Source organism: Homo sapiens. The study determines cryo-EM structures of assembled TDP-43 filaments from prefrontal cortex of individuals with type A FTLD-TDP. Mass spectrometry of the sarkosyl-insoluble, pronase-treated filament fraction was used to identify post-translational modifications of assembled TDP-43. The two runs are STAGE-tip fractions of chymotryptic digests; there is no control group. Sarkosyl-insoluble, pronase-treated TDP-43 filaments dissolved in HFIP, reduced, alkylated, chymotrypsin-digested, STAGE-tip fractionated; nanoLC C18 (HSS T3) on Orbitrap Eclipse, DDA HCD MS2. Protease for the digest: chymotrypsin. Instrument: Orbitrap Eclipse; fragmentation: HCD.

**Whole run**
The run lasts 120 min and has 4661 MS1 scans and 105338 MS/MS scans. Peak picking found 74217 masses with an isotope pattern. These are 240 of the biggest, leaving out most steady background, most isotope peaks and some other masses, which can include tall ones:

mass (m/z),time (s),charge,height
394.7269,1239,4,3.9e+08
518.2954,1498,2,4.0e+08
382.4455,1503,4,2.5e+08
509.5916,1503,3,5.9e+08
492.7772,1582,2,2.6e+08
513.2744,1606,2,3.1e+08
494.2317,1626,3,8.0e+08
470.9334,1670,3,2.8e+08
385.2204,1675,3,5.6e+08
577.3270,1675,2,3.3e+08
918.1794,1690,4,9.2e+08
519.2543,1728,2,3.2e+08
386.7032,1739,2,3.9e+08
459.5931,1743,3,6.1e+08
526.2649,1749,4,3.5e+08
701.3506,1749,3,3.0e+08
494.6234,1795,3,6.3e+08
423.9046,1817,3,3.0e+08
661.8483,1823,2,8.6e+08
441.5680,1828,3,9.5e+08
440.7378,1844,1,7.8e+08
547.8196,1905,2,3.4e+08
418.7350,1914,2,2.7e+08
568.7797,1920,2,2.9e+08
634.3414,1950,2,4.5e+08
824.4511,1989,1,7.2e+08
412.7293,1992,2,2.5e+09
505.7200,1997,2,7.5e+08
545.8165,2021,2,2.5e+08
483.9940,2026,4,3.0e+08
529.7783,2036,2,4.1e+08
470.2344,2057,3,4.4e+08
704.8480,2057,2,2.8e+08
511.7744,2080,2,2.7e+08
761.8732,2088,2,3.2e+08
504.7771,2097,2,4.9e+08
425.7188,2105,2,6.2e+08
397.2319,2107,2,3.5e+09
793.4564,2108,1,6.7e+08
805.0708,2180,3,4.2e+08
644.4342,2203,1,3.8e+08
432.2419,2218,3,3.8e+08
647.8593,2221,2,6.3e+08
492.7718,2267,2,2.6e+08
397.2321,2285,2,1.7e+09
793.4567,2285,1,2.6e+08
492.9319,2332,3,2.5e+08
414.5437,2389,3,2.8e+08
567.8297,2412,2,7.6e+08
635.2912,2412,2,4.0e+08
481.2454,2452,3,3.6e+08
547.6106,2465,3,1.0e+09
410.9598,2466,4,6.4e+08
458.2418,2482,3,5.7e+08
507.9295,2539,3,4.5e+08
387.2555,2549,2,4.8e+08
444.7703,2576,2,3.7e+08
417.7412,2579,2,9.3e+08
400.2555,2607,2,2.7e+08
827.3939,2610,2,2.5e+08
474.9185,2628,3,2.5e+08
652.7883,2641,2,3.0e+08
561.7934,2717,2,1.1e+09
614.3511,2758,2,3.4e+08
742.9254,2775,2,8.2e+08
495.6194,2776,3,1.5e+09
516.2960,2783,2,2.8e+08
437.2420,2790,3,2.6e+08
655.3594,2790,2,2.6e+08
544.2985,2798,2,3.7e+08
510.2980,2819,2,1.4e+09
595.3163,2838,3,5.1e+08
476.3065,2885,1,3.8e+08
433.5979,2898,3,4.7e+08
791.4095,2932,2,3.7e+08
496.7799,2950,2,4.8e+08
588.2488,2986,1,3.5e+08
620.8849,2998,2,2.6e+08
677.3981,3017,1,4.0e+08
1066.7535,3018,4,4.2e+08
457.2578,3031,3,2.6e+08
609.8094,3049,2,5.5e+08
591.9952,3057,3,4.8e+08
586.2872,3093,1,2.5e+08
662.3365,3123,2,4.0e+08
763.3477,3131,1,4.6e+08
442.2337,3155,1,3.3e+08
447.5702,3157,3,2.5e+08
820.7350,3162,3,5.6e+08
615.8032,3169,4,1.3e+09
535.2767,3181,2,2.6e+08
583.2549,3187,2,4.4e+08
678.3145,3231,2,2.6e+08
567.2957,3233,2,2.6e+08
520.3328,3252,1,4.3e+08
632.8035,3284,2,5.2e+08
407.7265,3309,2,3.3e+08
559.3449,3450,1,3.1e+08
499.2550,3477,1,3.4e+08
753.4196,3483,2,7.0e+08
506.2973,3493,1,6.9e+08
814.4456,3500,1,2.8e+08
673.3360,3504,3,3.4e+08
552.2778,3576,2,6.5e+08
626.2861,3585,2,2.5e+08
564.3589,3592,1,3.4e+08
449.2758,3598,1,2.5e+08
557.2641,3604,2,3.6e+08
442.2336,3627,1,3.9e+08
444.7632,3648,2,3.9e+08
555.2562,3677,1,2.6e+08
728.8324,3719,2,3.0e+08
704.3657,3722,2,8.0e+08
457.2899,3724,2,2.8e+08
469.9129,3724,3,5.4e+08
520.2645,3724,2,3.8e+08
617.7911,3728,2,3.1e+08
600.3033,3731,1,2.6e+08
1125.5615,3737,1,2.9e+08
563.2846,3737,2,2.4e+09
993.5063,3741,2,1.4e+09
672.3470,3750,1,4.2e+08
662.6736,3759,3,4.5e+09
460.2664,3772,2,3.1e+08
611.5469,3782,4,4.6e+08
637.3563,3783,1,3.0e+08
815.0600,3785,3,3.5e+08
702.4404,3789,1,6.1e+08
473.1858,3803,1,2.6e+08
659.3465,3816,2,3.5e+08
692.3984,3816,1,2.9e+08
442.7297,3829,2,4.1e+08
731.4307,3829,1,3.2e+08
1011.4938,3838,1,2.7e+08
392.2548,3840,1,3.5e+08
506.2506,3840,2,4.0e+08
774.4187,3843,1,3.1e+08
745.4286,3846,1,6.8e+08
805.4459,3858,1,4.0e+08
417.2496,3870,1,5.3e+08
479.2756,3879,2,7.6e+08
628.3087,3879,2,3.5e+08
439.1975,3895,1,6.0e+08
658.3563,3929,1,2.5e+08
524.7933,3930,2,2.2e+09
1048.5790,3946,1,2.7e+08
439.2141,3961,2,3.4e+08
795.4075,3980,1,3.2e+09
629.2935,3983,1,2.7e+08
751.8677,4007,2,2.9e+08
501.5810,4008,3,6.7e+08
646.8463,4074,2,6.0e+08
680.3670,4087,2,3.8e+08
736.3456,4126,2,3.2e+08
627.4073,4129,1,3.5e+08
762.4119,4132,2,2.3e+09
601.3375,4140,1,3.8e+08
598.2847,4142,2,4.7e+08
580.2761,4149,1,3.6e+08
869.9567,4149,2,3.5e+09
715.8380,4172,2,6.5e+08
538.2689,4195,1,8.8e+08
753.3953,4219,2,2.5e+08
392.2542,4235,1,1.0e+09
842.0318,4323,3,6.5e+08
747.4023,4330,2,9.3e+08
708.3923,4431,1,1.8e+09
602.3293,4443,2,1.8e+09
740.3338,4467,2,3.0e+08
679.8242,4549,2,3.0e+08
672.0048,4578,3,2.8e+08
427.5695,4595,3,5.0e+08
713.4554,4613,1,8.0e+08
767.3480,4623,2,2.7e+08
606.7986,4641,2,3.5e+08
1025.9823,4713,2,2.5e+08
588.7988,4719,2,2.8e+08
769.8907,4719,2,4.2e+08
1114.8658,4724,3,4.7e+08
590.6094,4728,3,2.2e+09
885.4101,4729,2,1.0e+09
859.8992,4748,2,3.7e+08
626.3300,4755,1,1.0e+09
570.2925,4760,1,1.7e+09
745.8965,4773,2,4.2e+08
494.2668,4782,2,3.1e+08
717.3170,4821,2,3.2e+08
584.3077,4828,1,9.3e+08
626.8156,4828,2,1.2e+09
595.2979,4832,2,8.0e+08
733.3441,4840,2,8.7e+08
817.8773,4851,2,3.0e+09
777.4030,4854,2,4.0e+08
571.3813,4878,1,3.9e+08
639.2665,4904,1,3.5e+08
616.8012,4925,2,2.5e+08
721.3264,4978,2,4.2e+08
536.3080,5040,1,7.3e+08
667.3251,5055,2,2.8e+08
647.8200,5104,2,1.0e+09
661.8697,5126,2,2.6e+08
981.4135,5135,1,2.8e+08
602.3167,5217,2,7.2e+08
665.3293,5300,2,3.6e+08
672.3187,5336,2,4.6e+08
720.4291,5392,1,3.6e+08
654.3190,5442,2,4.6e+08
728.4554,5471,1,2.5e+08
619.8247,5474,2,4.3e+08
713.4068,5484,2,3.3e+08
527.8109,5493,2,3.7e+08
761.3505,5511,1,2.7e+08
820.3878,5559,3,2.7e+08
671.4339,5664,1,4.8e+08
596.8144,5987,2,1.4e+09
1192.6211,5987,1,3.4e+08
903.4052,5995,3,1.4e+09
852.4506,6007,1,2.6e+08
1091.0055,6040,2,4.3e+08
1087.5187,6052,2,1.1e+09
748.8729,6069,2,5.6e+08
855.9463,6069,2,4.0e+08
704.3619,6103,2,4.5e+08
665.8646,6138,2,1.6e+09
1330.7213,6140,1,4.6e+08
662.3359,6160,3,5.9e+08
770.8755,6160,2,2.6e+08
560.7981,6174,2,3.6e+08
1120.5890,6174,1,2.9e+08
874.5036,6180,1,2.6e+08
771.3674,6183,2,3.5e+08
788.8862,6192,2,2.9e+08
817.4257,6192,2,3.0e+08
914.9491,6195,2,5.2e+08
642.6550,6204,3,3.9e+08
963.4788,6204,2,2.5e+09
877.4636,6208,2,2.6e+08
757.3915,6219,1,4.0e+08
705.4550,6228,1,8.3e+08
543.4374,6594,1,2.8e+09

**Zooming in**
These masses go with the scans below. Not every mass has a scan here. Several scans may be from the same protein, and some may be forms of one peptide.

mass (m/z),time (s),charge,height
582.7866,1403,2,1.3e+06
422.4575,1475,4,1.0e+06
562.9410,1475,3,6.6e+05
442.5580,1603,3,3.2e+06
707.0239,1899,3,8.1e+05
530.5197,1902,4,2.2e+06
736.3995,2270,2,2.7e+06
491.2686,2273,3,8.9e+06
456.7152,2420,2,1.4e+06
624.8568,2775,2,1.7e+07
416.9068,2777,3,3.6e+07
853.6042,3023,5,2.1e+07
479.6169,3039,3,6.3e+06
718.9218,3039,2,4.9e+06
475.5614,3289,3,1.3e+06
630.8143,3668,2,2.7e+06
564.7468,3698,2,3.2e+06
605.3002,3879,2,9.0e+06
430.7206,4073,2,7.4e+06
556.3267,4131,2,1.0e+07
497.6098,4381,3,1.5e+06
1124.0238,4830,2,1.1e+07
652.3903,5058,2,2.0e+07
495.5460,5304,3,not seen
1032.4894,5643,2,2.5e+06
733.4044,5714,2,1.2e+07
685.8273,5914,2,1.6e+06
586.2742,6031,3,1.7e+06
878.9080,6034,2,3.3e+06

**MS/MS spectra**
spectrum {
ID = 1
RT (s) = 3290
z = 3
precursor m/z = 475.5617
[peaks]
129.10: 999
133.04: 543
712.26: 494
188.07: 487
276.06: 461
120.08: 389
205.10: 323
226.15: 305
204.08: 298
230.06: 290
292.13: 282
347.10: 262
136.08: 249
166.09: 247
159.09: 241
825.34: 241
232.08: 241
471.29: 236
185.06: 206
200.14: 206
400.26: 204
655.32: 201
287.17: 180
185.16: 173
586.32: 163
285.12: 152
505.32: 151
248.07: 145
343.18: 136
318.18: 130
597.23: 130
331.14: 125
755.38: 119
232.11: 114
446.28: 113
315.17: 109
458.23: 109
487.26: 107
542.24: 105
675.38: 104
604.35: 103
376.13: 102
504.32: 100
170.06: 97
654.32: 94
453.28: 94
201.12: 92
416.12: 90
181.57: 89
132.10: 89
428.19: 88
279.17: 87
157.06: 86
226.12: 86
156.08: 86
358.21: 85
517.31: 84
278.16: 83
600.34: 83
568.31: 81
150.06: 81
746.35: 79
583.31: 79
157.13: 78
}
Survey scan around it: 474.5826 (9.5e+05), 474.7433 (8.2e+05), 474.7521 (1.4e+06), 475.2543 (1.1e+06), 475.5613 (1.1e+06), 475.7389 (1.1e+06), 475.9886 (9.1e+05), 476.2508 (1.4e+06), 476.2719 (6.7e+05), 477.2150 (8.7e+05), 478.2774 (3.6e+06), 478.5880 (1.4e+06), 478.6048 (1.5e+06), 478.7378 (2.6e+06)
Proposed peptide: TKEQLLDRMC(+57.02)M
Est. probability: 0.90
Could also be: none close
Explained peaks: immonium C(cam) = 133.04, y1 = 150.06, b4 = 487.26, b5-NH3 = 583.31, y4 = 597.23, b5 = 600.34, y5 = 712.26, y6 = 825.34

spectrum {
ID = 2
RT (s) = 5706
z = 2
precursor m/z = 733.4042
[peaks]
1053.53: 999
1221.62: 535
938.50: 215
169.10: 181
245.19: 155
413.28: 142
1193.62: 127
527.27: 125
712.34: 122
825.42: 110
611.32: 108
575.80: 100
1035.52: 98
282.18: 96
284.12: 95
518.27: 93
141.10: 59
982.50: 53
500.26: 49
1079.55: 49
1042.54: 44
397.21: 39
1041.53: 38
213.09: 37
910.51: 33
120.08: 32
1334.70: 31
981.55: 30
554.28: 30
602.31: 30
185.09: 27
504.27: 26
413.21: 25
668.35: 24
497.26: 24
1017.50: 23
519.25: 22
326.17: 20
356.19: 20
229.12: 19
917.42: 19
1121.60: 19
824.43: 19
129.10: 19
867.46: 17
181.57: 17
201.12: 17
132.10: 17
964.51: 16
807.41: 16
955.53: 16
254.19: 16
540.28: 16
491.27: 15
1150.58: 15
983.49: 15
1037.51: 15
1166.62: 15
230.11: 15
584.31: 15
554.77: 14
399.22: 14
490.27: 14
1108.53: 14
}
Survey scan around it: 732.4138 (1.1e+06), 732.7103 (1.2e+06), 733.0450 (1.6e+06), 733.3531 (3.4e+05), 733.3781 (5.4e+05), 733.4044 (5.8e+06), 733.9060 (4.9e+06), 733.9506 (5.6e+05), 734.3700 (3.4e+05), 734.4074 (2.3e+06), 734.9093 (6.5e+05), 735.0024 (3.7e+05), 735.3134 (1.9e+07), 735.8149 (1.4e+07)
Proposed peptide: GATNRPDIIDPAIL
Est. probability: 0.50
Could also be: AGTNRPDILDPALL (confidence 0.35)
Another sequence also explains some of the peaks.
Explained peaks for the first candidate: y1 = 132.10, internal PA-CO = 141.10, internal PA = 169.10, internal PD-CO = 185.09, internal DI-CO = 201.12, internal PD = 213.09, internal DI = 229.12, b3 = 230.11, y2 = 245.19, internal PAI = 282.18, internal DPA = 284.12, internal PDI = 326.17, internal IDPA = 397.21, b8^2 = 413.21, y4 = 413.28, b5 = 500.26, b10-H2O^2 = 518.27, b10^2 = 527.27, internal PDIID = 554.28, b11^2 = 575.80, b12-H2O^2 = 602.31, b12^2 = 611.32, b7 = 712.34, b8-H2O = 807.41, b8 = 825.42, a9 = 910.51, b9 = 938.50, b10-H2O = 1035.52, b10 = 1053.53, b11 = 1150.58, a12 = 1193.62, b12 = 1221.62, b13 = 1334.70

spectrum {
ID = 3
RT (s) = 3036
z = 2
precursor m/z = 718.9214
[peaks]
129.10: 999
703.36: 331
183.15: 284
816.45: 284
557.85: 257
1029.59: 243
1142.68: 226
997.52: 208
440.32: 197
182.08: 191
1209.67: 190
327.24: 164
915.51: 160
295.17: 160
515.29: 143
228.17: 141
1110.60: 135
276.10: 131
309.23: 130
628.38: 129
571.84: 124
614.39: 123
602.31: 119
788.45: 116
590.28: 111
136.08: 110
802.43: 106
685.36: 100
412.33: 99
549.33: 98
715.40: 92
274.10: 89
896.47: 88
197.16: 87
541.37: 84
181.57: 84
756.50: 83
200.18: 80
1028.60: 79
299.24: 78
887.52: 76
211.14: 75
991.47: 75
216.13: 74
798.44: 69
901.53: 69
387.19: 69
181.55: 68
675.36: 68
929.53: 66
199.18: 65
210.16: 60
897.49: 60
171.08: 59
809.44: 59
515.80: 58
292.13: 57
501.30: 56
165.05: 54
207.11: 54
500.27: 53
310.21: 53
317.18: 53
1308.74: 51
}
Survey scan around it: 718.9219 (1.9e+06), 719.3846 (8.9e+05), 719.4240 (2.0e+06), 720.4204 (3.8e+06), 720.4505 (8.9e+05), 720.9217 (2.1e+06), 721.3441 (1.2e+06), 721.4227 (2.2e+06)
Proposed peptide: KVVITSKSGEILY
Est. probability: 0.99
Could also be: none close
Explained peaks: immonium Y = 136.08, y1 = 182.08, a2 = 200.18, b2-H2O = 210.16, b2-NH3 = 211.14, b2 = 228.17, internal SGE = 274.10, y2 = 295.17, a3 = 299.24, b3-H2O = 309.23, b3-NH3 = 310.21, internal TSK = 317.18, b3 = 327.24, internal SGEI = 387.19, a4 = 412.33, b4 = 440.32, b5 = 541.37, b11^2 = 571.84, b12^2 = 628.38, b7 = 756.50, y7 = 809.44, y8 = 896.47, y9 = 997.52, b10 = 1029.59, y10 = 1110.60, b11 = 1142.68, y11 = 1209.67, y12 = 1308.74

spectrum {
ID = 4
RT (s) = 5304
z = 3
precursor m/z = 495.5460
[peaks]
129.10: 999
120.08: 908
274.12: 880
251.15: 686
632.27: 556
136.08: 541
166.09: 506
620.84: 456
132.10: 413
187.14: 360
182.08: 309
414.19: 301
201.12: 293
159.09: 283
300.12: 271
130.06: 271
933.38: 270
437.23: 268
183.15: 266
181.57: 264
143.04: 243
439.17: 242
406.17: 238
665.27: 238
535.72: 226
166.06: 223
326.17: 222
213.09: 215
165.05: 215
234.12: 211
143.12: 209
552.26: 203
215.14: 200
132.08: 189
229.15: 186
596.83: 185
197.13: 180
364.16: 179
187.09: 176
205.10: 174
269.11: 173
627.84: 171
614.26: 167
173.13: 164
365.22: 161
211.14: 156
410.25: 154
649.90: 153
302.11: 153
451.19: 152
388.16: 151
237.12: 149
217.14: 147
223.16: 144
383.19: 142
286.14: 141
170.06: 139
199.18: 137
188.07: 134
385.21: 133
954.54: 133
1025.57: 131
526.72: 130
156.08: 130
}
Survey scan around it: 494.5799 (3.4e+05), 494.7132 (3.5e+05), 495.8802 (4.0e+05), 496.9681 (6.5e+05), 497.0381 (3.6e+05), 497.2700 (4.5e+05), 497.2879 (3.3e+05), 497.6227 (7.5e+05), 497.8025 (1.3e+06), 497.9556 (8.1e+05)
Proposed peptide: DWIHWDPEHSY
Est. probability: 0.99
Could also be: none close
Explained peaks: immonium Y = 136.08, immonium W = 159.09, y1 = 182.08, y2 = 269.11, a2 = 274.12, b2 = 302.11, internal PEH = 364.16, y3-H2O = 388.16, y3 = 406.17, internal WIH = 437.23, internal HWD = 439.17, internal PEHS = 451.19, y8-H2O^2 = 526.72, y8^2 = 535.72, b4 = 552.26, y5-H2O = 614.26, y5 = 632.27, y7 = 933.38

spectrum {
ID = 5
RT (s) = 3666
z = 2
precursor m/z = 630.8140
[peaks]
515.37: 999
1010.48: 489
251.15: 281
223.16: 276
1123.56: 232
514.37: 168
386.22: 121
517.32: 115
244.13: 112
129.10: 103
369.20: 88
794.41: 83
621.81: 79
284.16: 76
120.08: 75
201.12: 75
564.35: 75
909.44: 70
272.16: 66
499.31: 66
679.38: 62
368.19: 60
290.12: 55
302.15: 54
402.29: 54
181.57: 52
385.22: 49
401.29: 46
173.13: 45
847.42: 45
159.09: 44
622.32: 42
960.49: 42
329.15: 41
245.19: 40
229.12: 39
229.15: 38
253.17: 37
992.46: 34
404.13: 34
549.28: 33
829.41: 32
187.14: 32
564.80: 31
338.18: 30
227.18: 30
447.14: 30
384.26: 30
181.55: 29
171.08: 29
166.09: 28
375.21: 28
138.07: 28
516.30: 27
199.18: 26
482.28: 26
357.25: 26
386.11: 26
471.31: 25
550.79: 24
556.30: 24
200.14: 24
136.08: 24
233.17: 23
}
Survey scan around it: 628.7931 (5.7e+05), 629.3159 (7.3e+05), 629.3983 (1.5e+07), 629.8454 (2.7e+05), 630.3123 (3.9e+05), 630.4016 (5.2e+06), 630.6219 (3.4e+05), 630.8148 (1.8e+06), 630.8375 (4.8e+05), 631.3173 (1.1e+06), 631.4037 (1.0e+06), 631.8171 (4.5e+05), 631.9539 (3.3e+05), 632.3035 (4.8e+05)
Proposed peptide: HLTDDDLLRY
Est. probability: 0.99
Could also be: none close
Explained peaks: immonium Y = 136.08, a2 = 223.16, b2 = 251.15, y2 = 338.18, internal TDDD = 447.14, y4 = 564.35, precursor-H2O^2 = 621.81, y5 = 679.38, y6 = 794.41, y7 = 909.44, y8-H2O = 992.46, y8 = 1010.48, y9 = 1123.56

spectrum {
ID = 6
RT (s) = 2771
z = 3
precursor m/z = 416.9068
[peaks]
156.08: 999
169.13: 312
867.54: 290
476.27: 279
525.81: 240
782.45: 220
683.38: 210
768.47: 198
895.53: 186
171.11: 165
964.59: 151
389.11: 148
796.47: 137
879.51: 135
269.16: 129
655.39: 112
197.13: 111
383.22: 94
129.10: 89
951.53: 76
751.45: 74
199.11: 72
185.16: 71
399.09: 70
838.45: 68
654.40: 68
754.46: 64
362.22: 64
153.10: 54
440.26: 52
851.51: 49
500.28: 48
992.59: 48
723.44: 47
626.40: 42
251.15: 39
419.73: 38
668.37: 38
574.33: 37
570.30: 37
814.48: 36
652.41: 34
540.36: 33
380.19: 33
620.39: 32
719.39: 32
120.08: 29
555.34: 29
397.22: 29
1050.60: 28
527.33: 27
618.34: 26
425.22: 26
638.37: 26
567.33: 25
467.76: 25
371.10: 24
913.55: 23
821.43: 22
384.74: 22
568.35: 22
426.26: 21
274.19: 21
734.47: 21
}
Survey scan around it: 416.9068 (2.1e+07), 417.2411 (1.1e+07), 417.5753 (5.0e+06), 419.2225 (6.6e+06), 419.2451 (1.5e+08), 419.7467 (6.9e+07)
Proposed peptide: TPVIDRGIQLH
Est. probability: 0.99
Could also be: none close
Explained peaks: y1 = 156.08, a2 = 171.11, b2 = 199.11, y2-H2O = 251.15, y2 = 269.16, y3-NH3 = 380.19, y10^3 = 383.22, y3 = 397.22, y7^2 = 419.73, y8-NH3^2 = 467.76, y8^2 = 476.27, y9^2 = 525.81, y5 = 567.33, y10^2 = 574.33, internal PVIDRG = 638.37, y7-NH3 = 821.43, y7 = 838.45, y8 = 951.53, y9 = 1050.60

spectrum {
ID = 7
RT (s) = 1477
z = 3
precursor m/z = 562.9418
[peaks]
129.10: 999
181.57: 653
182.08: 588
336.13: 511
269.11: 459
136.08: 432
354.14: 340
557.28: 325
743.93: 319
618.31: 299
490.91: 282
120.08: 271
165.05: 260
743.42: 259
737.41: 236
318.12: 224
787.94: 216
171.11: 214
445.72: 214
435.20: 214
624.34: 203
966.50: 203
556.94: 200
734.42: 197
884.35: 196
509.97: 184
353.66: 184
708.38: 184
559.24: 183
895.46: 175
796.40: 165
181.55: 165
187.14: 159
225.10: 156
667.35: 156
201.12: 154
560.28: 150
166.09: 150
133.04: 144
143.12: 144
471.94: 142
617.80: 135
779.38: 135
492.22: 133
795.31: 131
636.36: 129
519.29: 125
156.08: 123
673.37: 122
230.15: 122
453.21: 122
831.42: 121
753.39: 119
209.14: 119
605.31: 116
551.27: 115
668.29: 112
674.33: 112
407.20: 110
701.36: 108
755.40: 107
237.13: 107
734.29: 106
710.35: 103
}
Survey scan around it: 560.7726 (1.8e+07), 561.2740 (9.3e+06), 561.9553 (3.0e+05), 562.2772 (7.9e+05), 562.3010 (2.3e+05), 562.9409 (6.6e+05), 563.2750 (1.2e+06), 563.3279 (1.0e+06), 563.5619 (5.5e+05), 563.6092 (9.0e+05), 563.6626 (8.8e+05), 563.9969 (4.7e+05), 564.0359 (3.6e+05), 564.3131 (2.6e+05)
Proposed peptide: ESHVGISSHEGKVASY
Est. probability: 0.99
Could also be: none close
Explained peaks: immonium Y = 136.08, y1 = 182.08, y2 = 269.11, b3-H2O = 336.13, b3 = 354.14, b4-H2O = 435.20, y8^2 = 445.72, b4 = 453.21, y14^3 = 490.91, b5-H2O = 492.22, precursor-H2O^3 = 556.94, precursor-H2O^3 iso1 = 557.28, b6-H2O = 605.31, y12^2 = 617.80, y6 = 624.34, y13^2 = 667.35, b13^2 = 674.33, b7 = 710.35, y7 = 753.39, y15^2 = 779.38

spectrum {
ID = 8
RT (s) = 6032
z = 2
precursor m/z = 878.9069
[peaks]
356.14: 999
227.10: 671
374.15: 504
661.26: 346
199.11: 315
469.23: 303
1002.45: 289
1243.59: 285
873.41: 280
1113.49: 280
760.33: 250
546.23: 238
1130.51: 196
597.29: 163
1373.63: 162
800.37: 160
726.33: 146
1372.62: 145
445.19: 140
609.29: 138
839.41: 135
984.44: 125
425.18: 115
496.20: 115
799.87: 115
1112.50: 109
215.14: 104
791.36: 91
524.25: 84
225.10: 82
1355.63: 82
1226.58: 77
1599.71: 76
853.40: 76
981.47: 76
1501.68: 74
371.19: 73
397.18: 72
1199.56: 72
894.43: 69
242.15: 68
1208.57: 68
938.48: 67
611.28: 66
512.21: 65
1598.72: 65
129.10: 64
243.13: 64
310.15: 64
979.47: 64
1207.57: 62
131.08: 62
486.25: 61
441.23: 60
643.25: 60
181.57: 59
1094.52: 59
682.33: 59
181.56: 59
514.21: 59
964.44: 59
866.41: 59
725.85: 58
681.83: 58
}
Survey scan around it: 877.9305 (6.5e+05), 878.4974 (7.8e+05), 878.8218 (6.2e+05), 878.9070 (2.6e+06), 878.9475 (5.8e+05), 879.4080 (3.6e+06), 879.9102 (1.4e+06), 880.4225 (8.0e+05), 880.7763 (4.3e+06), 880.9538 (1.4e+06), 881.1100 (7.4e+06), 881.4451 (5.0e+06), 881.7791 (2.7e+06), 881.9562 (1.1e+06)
Proposed peptide: GTPEELQELVDTAHSM
Est. probability: 0.99
Could also be: none close
Explained peaks: a2 = 131.08, internal TP = 199.11, internal EL-CO = 215.14, internal HS = 225.10, internal PE = 227.10, internal LQ = 242.15, internal EL = 243.13, internal TAH = 310.15, y3-H2O = 356.14, internal ELQ = 371.19, y3 = 374.15, internal TAHS = 397.18, internal DTAH = 425.18, y4 = 445.19, internal PEEL = 469.23, b5-H2O = 496.20, b5 = 514.21, y5 = 546.23, internal PEELQ = 597.29, b6-H2O = 609.29, y6-H2O = 643.25, y6 = 661.26, y7 = 760.33, y14-NH3^2 = 791.36, y14^2 = 799.87, y14^2 iso1 = 800.37, y8 = 873.41, b9-H2O = 979.47, y9-H2O = 984.44, y9 = 1002.45, y10-H2O = 1112.50, y10-NH3 = 1113.49, y10 = 1130.51, y11-NH3 = 1226.58, y11 = 1243.59, y12-NH3 = 1355.63, y12 = 1372.62, y12 iso1 = 1373.63, y13 = 1501.68, y14 = 1598.72, y14 iso1 = 1599.71

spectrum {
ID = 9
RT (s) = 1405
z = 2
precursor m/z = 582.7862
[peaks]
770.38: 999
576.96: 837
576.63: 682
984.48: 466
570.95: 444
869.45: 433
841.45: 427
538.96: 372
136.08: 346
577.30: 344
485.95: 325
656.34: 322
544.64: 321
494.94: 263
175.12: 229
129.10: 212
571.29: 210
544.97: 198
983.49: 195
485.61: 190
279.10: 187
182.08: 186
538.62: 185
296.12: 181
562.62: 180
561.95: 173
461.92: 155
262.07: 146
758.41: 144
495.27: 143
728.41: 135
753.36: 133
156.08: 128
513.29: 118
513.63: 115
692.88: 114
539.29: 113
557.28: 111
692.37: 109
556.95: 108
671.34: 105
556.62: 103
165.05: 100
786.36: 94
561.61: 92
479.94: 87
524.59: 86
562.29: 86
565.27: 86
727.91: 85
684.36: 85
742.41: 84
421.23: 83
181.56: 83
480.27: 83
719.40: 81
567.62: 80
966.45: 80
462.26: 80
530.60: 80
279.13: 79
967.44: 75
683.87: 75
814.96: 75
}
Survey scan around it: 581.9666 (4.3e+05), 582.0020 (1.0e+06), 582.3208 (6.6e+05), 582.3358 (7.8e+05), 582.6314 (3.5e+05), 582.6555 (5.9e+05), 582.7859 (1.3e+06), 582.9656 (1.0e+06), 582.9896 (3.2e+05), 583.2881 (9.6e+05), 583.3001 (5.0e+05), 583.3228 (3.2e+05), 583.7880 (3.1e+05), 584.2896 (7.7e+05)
Proposed peptide: VVREGDNVNY
Est. probability: 0.90
Could also be: none close
Explained peaks: immonium Y = 136.08, y1 = 182.08, y2-NH3 = 279.10, y2 = 296.12, b6 = 656.34, b7 = 770.38, a8 = 841.45, b8 = 869.45, b9 = 983.49

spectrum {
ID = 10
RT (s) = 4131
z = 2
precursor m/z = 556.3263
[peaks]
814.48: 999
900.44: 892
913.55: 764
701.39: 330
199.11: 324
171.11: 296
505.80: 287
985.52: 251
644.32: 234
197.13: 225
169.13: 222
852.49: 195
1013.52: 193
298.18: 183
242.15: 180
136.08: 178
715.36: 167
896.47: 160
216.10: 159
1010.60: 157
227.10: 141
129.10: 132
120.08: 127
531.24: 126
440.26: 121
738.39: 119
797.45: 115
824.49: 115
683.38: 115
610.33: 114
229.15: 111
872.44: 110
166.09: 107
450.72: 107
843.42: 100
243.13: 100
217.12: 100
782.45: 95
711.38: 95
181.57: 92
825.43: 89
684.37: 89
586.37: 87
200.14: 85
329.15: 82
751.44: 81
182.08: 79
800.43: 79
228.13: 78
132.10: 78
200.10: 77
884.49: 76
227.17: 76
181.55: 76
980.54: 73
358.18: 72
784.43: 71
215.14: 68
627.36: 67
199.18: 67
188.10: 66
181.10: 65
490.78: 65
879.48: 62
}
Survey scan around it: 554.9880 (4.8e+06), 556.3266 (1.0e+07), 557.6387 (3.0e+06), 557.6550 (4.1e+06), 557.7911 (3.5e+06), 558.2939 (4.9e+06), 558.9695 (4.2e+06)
Compared with scan 6, this peptide measures about 137.06 Da lighter. Shared peaks include that scan's b2. Shifted by that mass, divided by the ion's charge: that scan's y2 to 132.10 (y1 here), y7 to 701.39 (y6 here), y8 to 814.48 (y7 here), y9 to 913.55 (y8 here), y10^2 to 505.80 (y9^2 here).
Proposed peptide: TPVIDRGIQL
Est. probability: 0.99
Could also be: none close
Explained peaks: y1 = 132.10, internal PV-CO = 169.13, a2 = 171.11, b2-H2O = 181.10, internal PV = 197.13, b2 = 199.11, y2-H2O = 242.15, y2-NH3 = 243.13, b3 = 298.18, b9^2 = 490.78, y9^2 = 505.80, y5 = 586.37, y6-H2O = 683.38, y6-NH3 = 684.37, y6 = 701.39, y7-NH3 = 797.45, y7 = 814.48, a8 = 824.49, b8 = 852.49, y8 = 913.55, b9 = 980.54, y9 = 1010.60

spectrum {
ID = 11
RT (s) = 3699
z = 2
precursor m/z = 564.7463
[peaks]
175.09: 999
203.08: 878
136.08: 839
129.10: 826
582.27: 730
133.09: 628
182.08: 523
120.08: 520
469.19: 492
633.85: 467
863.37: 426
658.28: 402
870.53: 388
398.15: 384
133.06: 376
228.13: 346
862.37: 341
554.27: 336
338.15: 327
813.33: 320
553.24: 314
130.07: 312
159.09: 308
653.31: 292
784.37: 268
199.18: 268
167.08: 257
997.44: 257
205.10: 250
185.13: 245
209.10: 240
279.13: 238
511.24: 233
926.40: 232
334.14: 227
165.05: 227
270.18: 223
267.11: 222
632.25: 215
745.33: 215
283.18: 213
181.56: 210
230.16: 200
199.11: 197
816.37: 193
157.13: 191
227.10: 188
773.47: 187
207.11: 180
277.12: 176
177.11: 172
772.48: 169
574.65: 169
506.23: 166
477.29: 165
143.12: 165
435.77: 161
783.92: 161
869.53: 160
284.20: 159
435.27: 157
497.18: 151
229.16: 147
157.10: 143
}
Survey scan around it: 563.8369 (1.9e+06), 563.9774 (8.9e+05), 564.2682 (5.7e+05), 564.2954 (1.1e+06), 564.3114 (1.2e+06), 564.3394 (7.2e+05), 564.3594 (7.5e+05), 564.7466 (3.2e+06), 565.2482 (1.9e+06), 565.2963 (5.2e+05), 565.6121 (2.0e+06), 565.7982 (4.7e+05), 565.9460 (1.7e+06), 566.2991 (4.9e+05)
Proposed peptide: MAIMEHAYY
Est. probability: 0.99
Could also be: none close
Explained peaks: immonium Y = 136.08, a2 = 175.09, y1 = 182.08, b2 = 203.08, internal EHA = 338.15, internal MEH = 398.15, internal MEHA = 469.19, internal IMEH = 511.24, y4 = 553.24, y6 = 813.33, y7 = 926.40, y8 = 997.44

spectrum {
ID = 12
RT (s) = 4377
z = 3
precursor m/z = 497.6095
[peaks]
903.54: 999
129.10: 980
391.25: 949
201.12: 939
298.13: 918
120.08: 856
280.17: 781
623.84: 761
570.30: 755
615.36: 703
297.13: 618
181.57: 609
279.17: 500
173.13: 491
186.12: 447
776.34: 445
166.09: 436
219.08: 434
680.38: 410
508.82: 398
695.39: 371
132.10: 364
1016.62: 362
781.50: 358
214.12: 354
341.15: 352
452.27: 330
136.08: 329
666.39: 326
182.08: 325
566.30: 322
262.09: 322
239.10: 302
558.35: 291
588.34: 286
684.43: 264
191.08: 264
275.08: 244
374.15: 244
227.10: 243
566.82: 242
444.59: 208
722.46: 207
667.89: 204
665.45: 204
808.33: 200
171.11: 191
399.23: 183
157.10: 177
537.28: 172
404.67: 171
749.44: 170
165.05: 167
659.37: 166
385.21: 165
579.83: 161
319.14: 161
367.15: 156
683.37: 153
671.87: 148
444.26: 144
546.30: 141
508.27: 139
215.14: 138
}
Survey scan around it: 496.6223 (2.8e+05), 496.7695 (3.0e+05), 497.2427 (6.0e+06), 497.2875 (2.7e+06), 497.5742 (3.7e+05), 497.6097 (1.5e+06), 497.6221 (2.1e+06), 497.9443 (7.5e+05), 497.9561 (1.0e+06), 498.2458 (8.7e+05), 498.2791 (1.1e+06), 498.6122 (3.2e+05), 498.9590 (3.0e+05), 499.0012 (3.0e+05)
Proposed peptide: TC(+57.02)NVLPRIKGLGY
Est. probability: 0.98
Could also be: none close
Explained peaks: immonium Y = 136.08, y1 = 182.08, y2 = 239.10, b2 = 262.09, y8^2 = 452.27, y9^2 = 508.82, y10^2 = 558.35, y12^2 = 695.39, y8 = 903.54, y9 = 1016.62

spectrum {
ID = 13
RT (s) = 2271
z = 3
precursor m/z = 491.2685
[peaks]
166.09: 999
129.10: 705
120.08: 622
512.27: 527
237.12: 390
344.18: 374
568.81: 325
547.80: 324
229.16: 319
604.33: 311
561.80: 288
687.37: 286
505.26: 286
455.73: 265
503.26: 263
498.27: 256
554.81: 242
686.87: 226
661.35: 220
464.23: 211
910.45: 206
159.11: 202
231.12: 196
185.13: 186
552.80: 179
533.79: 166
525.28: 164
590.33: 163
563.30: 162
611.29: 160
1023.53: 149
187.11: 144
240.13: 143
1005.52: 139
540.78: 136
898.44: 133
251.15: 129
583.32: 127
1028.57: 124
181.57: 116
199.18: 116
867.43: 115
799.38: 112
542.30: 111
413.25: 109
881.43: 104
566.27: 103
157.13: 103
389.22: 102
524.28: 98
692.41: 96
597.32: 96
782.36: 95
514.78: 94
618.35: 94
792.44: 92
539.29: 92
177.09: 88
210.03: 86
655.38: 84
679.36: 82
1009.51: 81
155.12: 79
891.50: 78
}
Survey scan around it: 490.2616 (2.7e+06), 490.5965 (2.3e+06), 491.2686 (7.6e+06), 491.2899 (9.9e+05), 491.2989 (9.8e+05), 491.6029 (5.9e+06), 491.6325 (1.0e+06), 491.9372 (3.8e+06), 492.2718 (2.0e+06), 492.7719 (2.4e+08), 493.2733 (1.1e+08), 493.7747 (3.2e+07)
Proposed peptide: VSEKHEGNKIIAF
Est. probability: 0.99
Could also be: none close
Explained peaks: immonium F = 120.08, a2 = 159.11, y1 = 166.09, b2 = 187.11, y2 = 237.12, internal GNKI = 413.25, b9^2 = 505.26, y9^2 = 514.78, b10-H2O^2 = 552.80, b10^2 = 561.80, b5-H2O = 563.30, b11^2 = 618.35, y12^2 = 686.87, y12^2 iso1 = 687.37, b8 = 881.43, y8 = 891.50, b9 = 1009.51, y9 = 1028.57

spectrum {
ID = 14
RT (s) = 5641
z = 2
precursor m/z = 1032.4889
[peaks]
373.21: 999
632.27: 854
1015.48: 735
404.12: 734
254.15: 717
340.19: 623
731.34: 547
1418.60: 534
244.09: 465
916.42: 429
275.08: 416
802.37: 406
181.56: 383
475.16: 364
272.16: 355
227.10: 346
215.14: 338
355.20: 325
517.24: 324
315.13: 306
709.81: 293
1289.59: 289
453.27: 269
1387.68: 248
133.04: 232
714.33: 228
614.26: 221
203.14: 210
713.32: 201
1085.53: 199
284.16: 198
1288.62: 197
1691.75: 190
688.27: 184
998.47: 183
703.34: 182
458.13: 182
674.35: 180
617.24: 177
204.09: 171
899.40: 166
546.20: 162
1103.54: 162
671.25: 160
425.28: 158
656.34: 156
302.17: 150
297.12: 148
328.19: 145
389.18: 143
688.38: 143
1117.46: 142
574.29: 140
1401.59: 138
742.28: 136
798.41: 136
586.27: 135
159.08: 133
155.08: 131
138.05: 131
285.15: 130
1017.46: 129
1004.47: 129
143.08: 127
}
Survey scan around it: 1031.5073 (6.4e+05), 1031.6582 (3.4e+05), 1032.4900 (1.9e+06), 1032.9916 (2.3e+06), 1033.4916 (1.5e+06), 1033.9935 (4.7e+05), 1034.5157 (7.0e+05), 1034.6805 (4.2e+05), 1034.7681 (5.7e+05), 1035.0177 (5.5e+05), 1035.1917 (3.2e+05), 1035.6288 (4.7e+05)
Proposed peptide: ASLTPGFSGADVANVC(+57.02)NEAAL
Est. probability: 0.90
Could also be: none close
Explained peaks: immonium C(cam) = 133.04, b2 = 159.08, y2 = 203.14, internal GAD = 244.09, b3-H2O = 254.15, b3 = 272.16, internal SLT-H2O = 284.16, internal VAN = 285.15, internal NEA-H2O = 297.12, internal SLT = 302.17, internal NEA = 315.13, b4-H2O = 355.20, b4 = 373.21, internal PGFS = 389.18, internal C(+57.02)NE = 404.12, internal C(+57.02)NEA = 475.16, internal PGFSGA = 517.24, b7-H2O = 656.34, b7 = 674.35, b11 = 1004.47, b12-H2O = 1085.53, b12 = 1103.54, b14 = 1288.62, b15 = 1387.68, y17 = 1691.75

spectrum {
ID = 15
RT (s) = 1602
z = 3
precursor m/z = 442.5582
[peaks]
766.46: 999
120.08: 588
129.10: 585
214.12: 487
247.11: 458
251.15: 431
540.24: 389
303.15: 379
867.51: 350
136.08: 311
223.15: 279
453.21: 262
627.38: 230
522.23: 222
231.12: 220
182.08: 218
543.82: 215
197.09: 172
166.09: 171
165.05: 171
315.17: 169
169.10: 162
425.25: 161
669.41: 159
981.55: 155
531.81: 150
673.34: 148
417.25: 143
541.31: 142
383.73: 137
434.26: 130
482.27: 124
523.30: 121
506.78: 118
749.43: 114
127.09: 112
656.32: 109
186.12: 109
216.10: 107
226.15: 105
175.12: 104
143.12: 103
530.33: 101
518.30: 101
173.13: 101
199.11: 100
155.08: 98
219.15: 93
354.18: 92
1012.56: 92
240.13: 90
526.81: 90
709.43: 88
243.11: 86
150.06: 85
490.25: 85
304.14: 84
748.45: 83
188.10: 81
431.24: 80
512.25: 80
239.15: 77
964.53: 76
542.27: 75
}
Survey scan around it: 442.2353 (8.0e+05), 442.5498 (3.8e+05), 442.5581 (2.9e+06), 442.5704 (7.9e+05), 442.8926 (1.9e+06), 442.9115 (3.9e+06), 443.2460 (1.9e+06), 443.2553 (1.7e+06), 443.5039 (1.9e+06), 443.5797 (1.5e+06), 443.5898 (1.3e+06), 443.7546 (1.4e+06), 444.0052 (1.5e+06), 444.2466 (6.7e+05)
Proposed peptide: HLSDSINQKHF
Est. probability: 0.99
Could also be: none close
Explained peaks: immonium F = 120.08, y1 = 166.09, a2 = 223.15, b2 = 251.15, y2 = 303.15, internal SIN = 315.17, y3 = 431.24, b4 = 453.21, a5 = 512.25, b5-H2O = 522.23, b5 = 540.24, y4-NH3 = 542.27, y5-NH3 = 656.32, y5 = 673.34

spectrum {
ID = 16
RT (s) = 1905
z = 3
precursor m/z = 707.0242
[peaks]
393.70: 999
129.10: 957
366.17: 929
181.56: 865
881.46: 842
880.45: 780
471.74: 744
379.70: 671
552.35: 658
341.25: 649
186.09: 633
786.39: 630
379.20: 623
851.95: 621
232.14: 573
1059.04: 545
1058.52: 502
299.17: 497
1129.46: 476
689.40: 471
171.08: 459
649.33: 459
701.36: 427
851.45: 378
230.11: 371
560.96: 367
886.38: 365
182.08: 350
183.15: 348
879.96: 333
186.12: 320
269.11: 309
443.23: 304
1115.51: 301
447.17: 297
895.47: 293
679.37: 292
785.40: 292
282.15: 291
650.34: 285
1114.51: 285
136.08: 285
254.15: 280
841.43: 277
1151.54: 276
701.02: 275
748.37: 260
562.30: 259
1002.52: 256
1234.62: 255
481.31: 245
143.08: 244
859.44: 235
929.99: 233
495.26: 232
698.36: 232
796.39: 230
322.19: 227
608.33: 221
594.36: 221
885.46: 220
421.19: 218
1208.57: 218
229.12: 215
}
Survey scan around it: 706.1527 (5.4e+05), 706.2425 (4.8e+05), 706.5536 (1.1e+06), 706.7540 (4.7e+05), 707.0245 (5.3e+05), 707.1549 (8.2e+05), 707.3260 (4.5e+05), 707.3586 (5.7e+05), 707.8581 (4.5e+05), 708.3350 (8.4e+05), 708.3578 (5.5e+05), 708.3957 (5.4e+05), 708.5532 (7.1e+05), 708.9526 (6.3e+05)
Against scan 7, this peptide measures about 432.25 Da heavier. Recurring here: scan 7's y1 and y2. Moved by the same mass: that scan's b3 to 786.39 (b6 here), b4 to 885.46 (b7 here).
Proposed peptide: RIYESHVGISSHEGKVASY
Est. probability: 0.90
Could also be: none close
Explained peaks: immonium Y = 136.08, y1 = 182.08, y2 = 269.11, b6^2 = 393.70, b7^2 = 443.23, b8^2 = 471.74, b4 = 562.30, b5 = 649.33, precursor-H2O^3 = 701.02, precursor-H2O^3 iso1 = 701.36, b13^2 = 748.37, b6 = 786.39, b16-H2O^2 = 881.46, b7 = 885.46, y12 = 1234.62

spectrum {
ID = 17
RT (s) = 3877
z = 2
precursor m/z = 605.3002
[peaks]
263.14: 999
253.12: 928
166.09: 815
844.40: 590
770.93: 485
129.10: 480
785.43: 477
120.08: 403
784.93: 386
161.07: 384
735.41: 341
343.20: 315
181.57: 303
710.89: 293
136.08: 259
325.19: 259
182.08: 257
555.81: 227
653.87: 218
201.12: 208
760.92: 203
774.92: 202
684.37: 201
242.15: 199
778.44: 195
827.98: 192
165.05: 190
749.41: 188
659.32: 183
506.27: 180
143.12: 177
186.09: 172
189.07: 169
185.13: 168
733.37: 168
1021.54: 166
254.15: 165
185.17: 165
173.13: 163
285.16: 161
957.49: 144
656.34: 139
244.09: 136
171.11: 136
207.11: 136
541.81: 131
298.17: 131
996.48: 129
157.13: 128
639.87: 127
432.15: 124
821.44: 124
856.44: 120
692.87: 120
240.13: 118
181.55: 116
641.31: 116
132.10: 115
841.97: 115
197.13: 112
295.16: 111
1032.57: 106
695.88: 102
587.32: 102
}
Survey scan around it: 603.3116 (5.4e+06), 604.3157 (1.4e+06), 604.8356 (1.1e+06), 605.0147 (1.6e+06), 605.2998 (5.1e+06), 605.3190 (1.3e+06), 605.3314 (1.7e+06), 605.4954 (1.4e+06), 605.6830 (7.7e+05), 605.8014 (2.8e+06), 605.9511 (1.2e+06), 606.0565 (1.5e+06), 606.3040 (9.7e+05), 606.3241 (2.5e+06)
Proposed peptide: GMNEKVGQISF
Est. probability: 0.99
Could also be: none close
Explained peaks: immonium F = 120.08, a2 = 161.07, y1 = 166.09, b2 = 189.07, y2 = 253.12, internal VGQ = 285.16, b4 = 432.15, b6-H2O = 641.31, b6 = 659.32, y7 = 778.44, b8 = 844.40, b9 = 957.49, y9 = 1021.54

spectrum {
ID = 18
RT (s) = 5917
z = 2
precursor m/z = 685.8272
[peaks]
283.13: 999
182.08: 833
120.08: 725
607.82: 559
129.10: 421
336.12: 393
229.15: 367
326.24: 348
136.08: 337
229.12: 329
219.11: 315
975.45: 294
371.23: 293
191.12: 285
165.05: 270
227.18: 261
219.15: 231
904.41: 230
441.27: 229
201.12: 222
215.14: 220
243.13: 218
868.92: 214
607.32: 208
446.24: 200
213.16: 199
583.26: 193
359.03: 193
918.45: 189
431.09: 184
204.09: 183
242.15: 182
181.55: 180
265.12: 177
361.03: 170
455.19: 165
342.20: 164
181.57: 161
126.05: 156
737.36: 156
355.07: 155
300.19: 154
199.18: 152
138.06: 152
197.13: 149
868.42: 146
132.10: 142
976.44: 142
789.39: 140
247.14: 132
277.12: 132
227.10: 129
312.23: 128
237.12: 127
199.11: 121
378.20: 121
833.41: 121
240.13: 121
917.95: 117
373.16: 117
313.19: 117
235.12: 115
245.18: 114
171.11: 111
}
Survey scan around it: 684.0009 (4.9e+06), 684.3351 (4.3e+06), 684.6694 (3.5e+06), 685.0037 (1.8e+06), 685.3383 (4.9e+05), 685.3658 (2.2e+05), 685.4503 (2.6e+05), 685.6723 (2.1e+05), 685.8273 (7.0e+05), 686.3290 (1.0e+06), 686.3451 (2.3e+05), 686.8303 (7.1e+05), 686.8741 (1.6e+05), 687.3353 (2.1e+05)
Proposed peptide: FGLQVDEDALTY
Est. probability: 0.99
Could also be: none close
Explained peaks: immonium F = 120.08, immonium Y = 136.08, y1 = 182.08, y2-H2O = 265.12, y2 = 283.13, y3-H2O = 378.20, b4 = 446.24, b7 = 789.39, b8 = 904.41, b9 = 975.45

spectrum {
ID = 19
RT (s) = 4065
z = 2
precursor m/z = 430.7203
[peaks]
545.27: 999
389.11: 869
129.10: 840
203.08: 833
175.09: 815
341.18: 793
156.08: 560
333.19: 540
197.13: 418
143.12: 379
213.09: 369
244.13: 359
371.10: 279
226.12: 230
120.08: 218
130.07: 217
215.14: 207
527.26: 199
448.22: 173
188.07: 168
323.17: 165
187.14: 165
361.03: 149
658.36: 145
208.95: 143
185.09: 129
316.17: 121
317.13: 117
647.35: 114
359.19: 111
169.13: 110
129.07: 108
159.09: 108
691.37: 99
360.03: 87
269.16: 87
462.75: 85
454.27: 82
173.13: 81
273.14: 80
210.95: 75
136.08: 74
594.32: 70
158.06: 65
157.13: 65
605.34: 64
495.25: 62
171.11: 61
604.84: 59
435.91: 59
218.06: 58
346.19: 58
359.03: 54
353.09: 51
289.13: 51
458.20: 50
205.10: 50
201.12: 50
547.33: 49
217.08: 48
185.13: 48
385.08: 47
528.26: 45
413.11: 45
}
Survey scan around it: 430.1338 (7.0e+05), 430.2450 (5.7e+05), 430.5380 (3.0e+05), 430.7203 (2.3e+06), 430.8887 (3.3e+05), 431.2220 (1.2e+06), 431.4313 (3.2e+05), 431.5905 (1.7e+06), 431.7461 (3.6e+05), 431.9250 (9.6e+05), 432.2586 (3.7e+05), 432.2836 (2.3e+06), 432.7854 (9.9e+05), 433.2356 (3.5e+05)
Proposed peptide: MAIPDKW
Est. probability: 0.95
Could also be: none close
Explained peaks: immonium W = 159.09, a2 = 175.09, b2 = 203.08, y1 = 205.10, y4^2 = 273.14, b3 = 316.17, y2 = 333.19, internal PDK = 341.18, y3 = 448.22, internal IPDK = 454.27, y4-H2O = 527.26, y4 = 545.27, y5 = 658.36

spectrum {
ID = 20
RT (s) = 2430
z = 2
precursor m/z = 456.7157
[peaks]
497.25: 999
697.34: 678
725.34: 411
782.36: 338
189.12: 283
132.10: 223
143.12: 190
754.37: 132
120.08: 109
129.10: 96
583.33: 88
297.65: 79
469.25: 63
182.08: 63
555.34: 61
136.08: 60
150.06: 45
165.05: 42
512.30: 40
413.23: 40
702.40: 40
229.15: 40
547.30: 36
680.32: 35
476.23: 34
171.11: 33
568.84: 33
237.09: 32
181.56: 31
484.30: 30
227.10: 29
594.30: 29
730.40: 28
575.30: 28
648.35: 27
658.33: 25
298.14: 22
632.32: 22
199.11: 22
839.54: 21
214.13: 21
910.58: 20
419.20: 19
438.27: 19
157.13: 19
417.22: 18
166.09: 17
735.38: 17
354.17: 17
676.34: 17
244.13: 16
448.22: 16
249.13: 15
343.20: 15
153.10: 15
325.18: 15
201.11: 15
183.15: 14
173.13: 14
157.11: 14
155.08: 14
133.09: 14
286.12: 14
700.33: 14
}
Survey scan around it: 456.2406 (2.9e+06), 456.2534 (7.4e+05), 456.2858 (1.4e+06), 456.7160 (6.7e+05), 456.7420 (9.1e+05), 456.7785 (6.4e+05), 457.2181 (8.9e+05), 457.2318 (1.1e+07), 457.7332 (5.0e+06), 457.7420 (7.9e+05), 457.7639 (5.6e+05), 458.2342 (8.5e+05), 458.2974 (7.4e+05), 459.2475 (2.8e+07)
Proposed peptide: RFDGVTSM
Est. probability: 0.85
Could also be: none close
Explained peaks: immonium F = 120.08, y1 = 150.06, y2 = 237.09, b3 = 419.20, b4 = 476.23, a5 = 547.30, b5 = 575.30, a6 = 648.35, b6-H2O = 658.33, b6 = 676.34

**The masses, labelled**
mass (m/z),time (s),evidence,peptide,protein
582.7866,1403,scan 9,VVREGDNVNY,GBE1
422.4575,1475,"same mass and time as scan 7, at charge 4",ESHVGISSHEGKVASY,GBE1
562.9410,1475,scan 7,ESHVGISSHEGKVASY,GBE1
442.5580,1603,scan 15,HLSDSINQKHF,AFG3L2
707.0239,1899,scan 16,RIYESHVGISSHEGKVASY,GBE1
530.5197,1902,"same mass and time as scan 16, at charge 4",RIYESHVGISSHEGKVASY,GBE1
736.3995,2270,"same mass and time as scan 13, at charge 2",VSEKHEGNKIIAF,GBE1
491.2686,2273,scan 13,VSEKHEGNKIIAF,GBE1
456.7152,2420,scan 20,RFDGVTSM,GBE1
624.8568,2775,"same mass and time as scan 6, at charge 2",TPVIDRGIQLH,GBE1
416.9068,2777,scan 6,TPVIDRGIQLH,GBE1
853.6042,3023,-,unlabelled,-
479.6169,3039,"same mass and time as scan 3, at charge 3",KVVITSKSGEILY,GBE1
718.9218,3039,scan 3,KVVITSKSGEILY,GBE1
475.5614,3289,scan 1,TKEQLLDRMC(+57.02)M,AFG3L2
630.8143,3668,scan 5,HLTDDDLLRY,GBE1
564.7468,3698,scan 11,MAIMEHAYY,GBE1
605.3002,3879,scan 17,GMNEKVGQISF,AFG3L2
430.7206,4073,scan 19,MAIPDKW,GBE1
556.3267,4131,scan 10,TPVIDRGIQL,GBE1
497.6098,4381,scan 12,TC(+57.02)NVLPRIKGLGY,GBE1
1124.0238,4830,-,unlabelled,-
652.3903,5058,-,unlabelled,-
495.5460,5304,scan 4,DWIHWDPEHSY,GBE1
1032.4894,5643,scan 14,ASLTPGFSGADVANVC(+57.02)NEAAL,AFG3L2
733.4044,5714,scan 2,GATNRPDIIDPAIL (uncertain),-
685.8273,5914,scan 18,FGLQVDEDALTY,GBE1
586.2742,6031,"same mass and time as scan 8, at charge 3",GTPEELQELVDTAHSM,GBE1
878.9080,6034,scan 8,GTPEELQELVDTAHSM,GBE1

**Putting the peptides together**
- Scans 1, 14, 15 and 17: 4 peptides of Mitochondrial inner membrane m-AAA protease component AFG3L2 (AFG3L2, Q9Y4W6). These scans cover residues 510-530, 535-545, 617-627 and 665-675 of its 797 residues.
- Scans 3, 4, 5, 6, 7, 8, 9, 10, 11, 12, 13, 16, 18, 19 and 20: 15 peptides of 1,4-alpha-glucan-branching enzyme (GBE1, Q04446). These scans cover residues 143-155, 164-184, 198-216, 220-232, 238-246, 264-279, 355-362, 381-392, 437-443, 510-520, 568-577 and 604-616 of its 702 residues.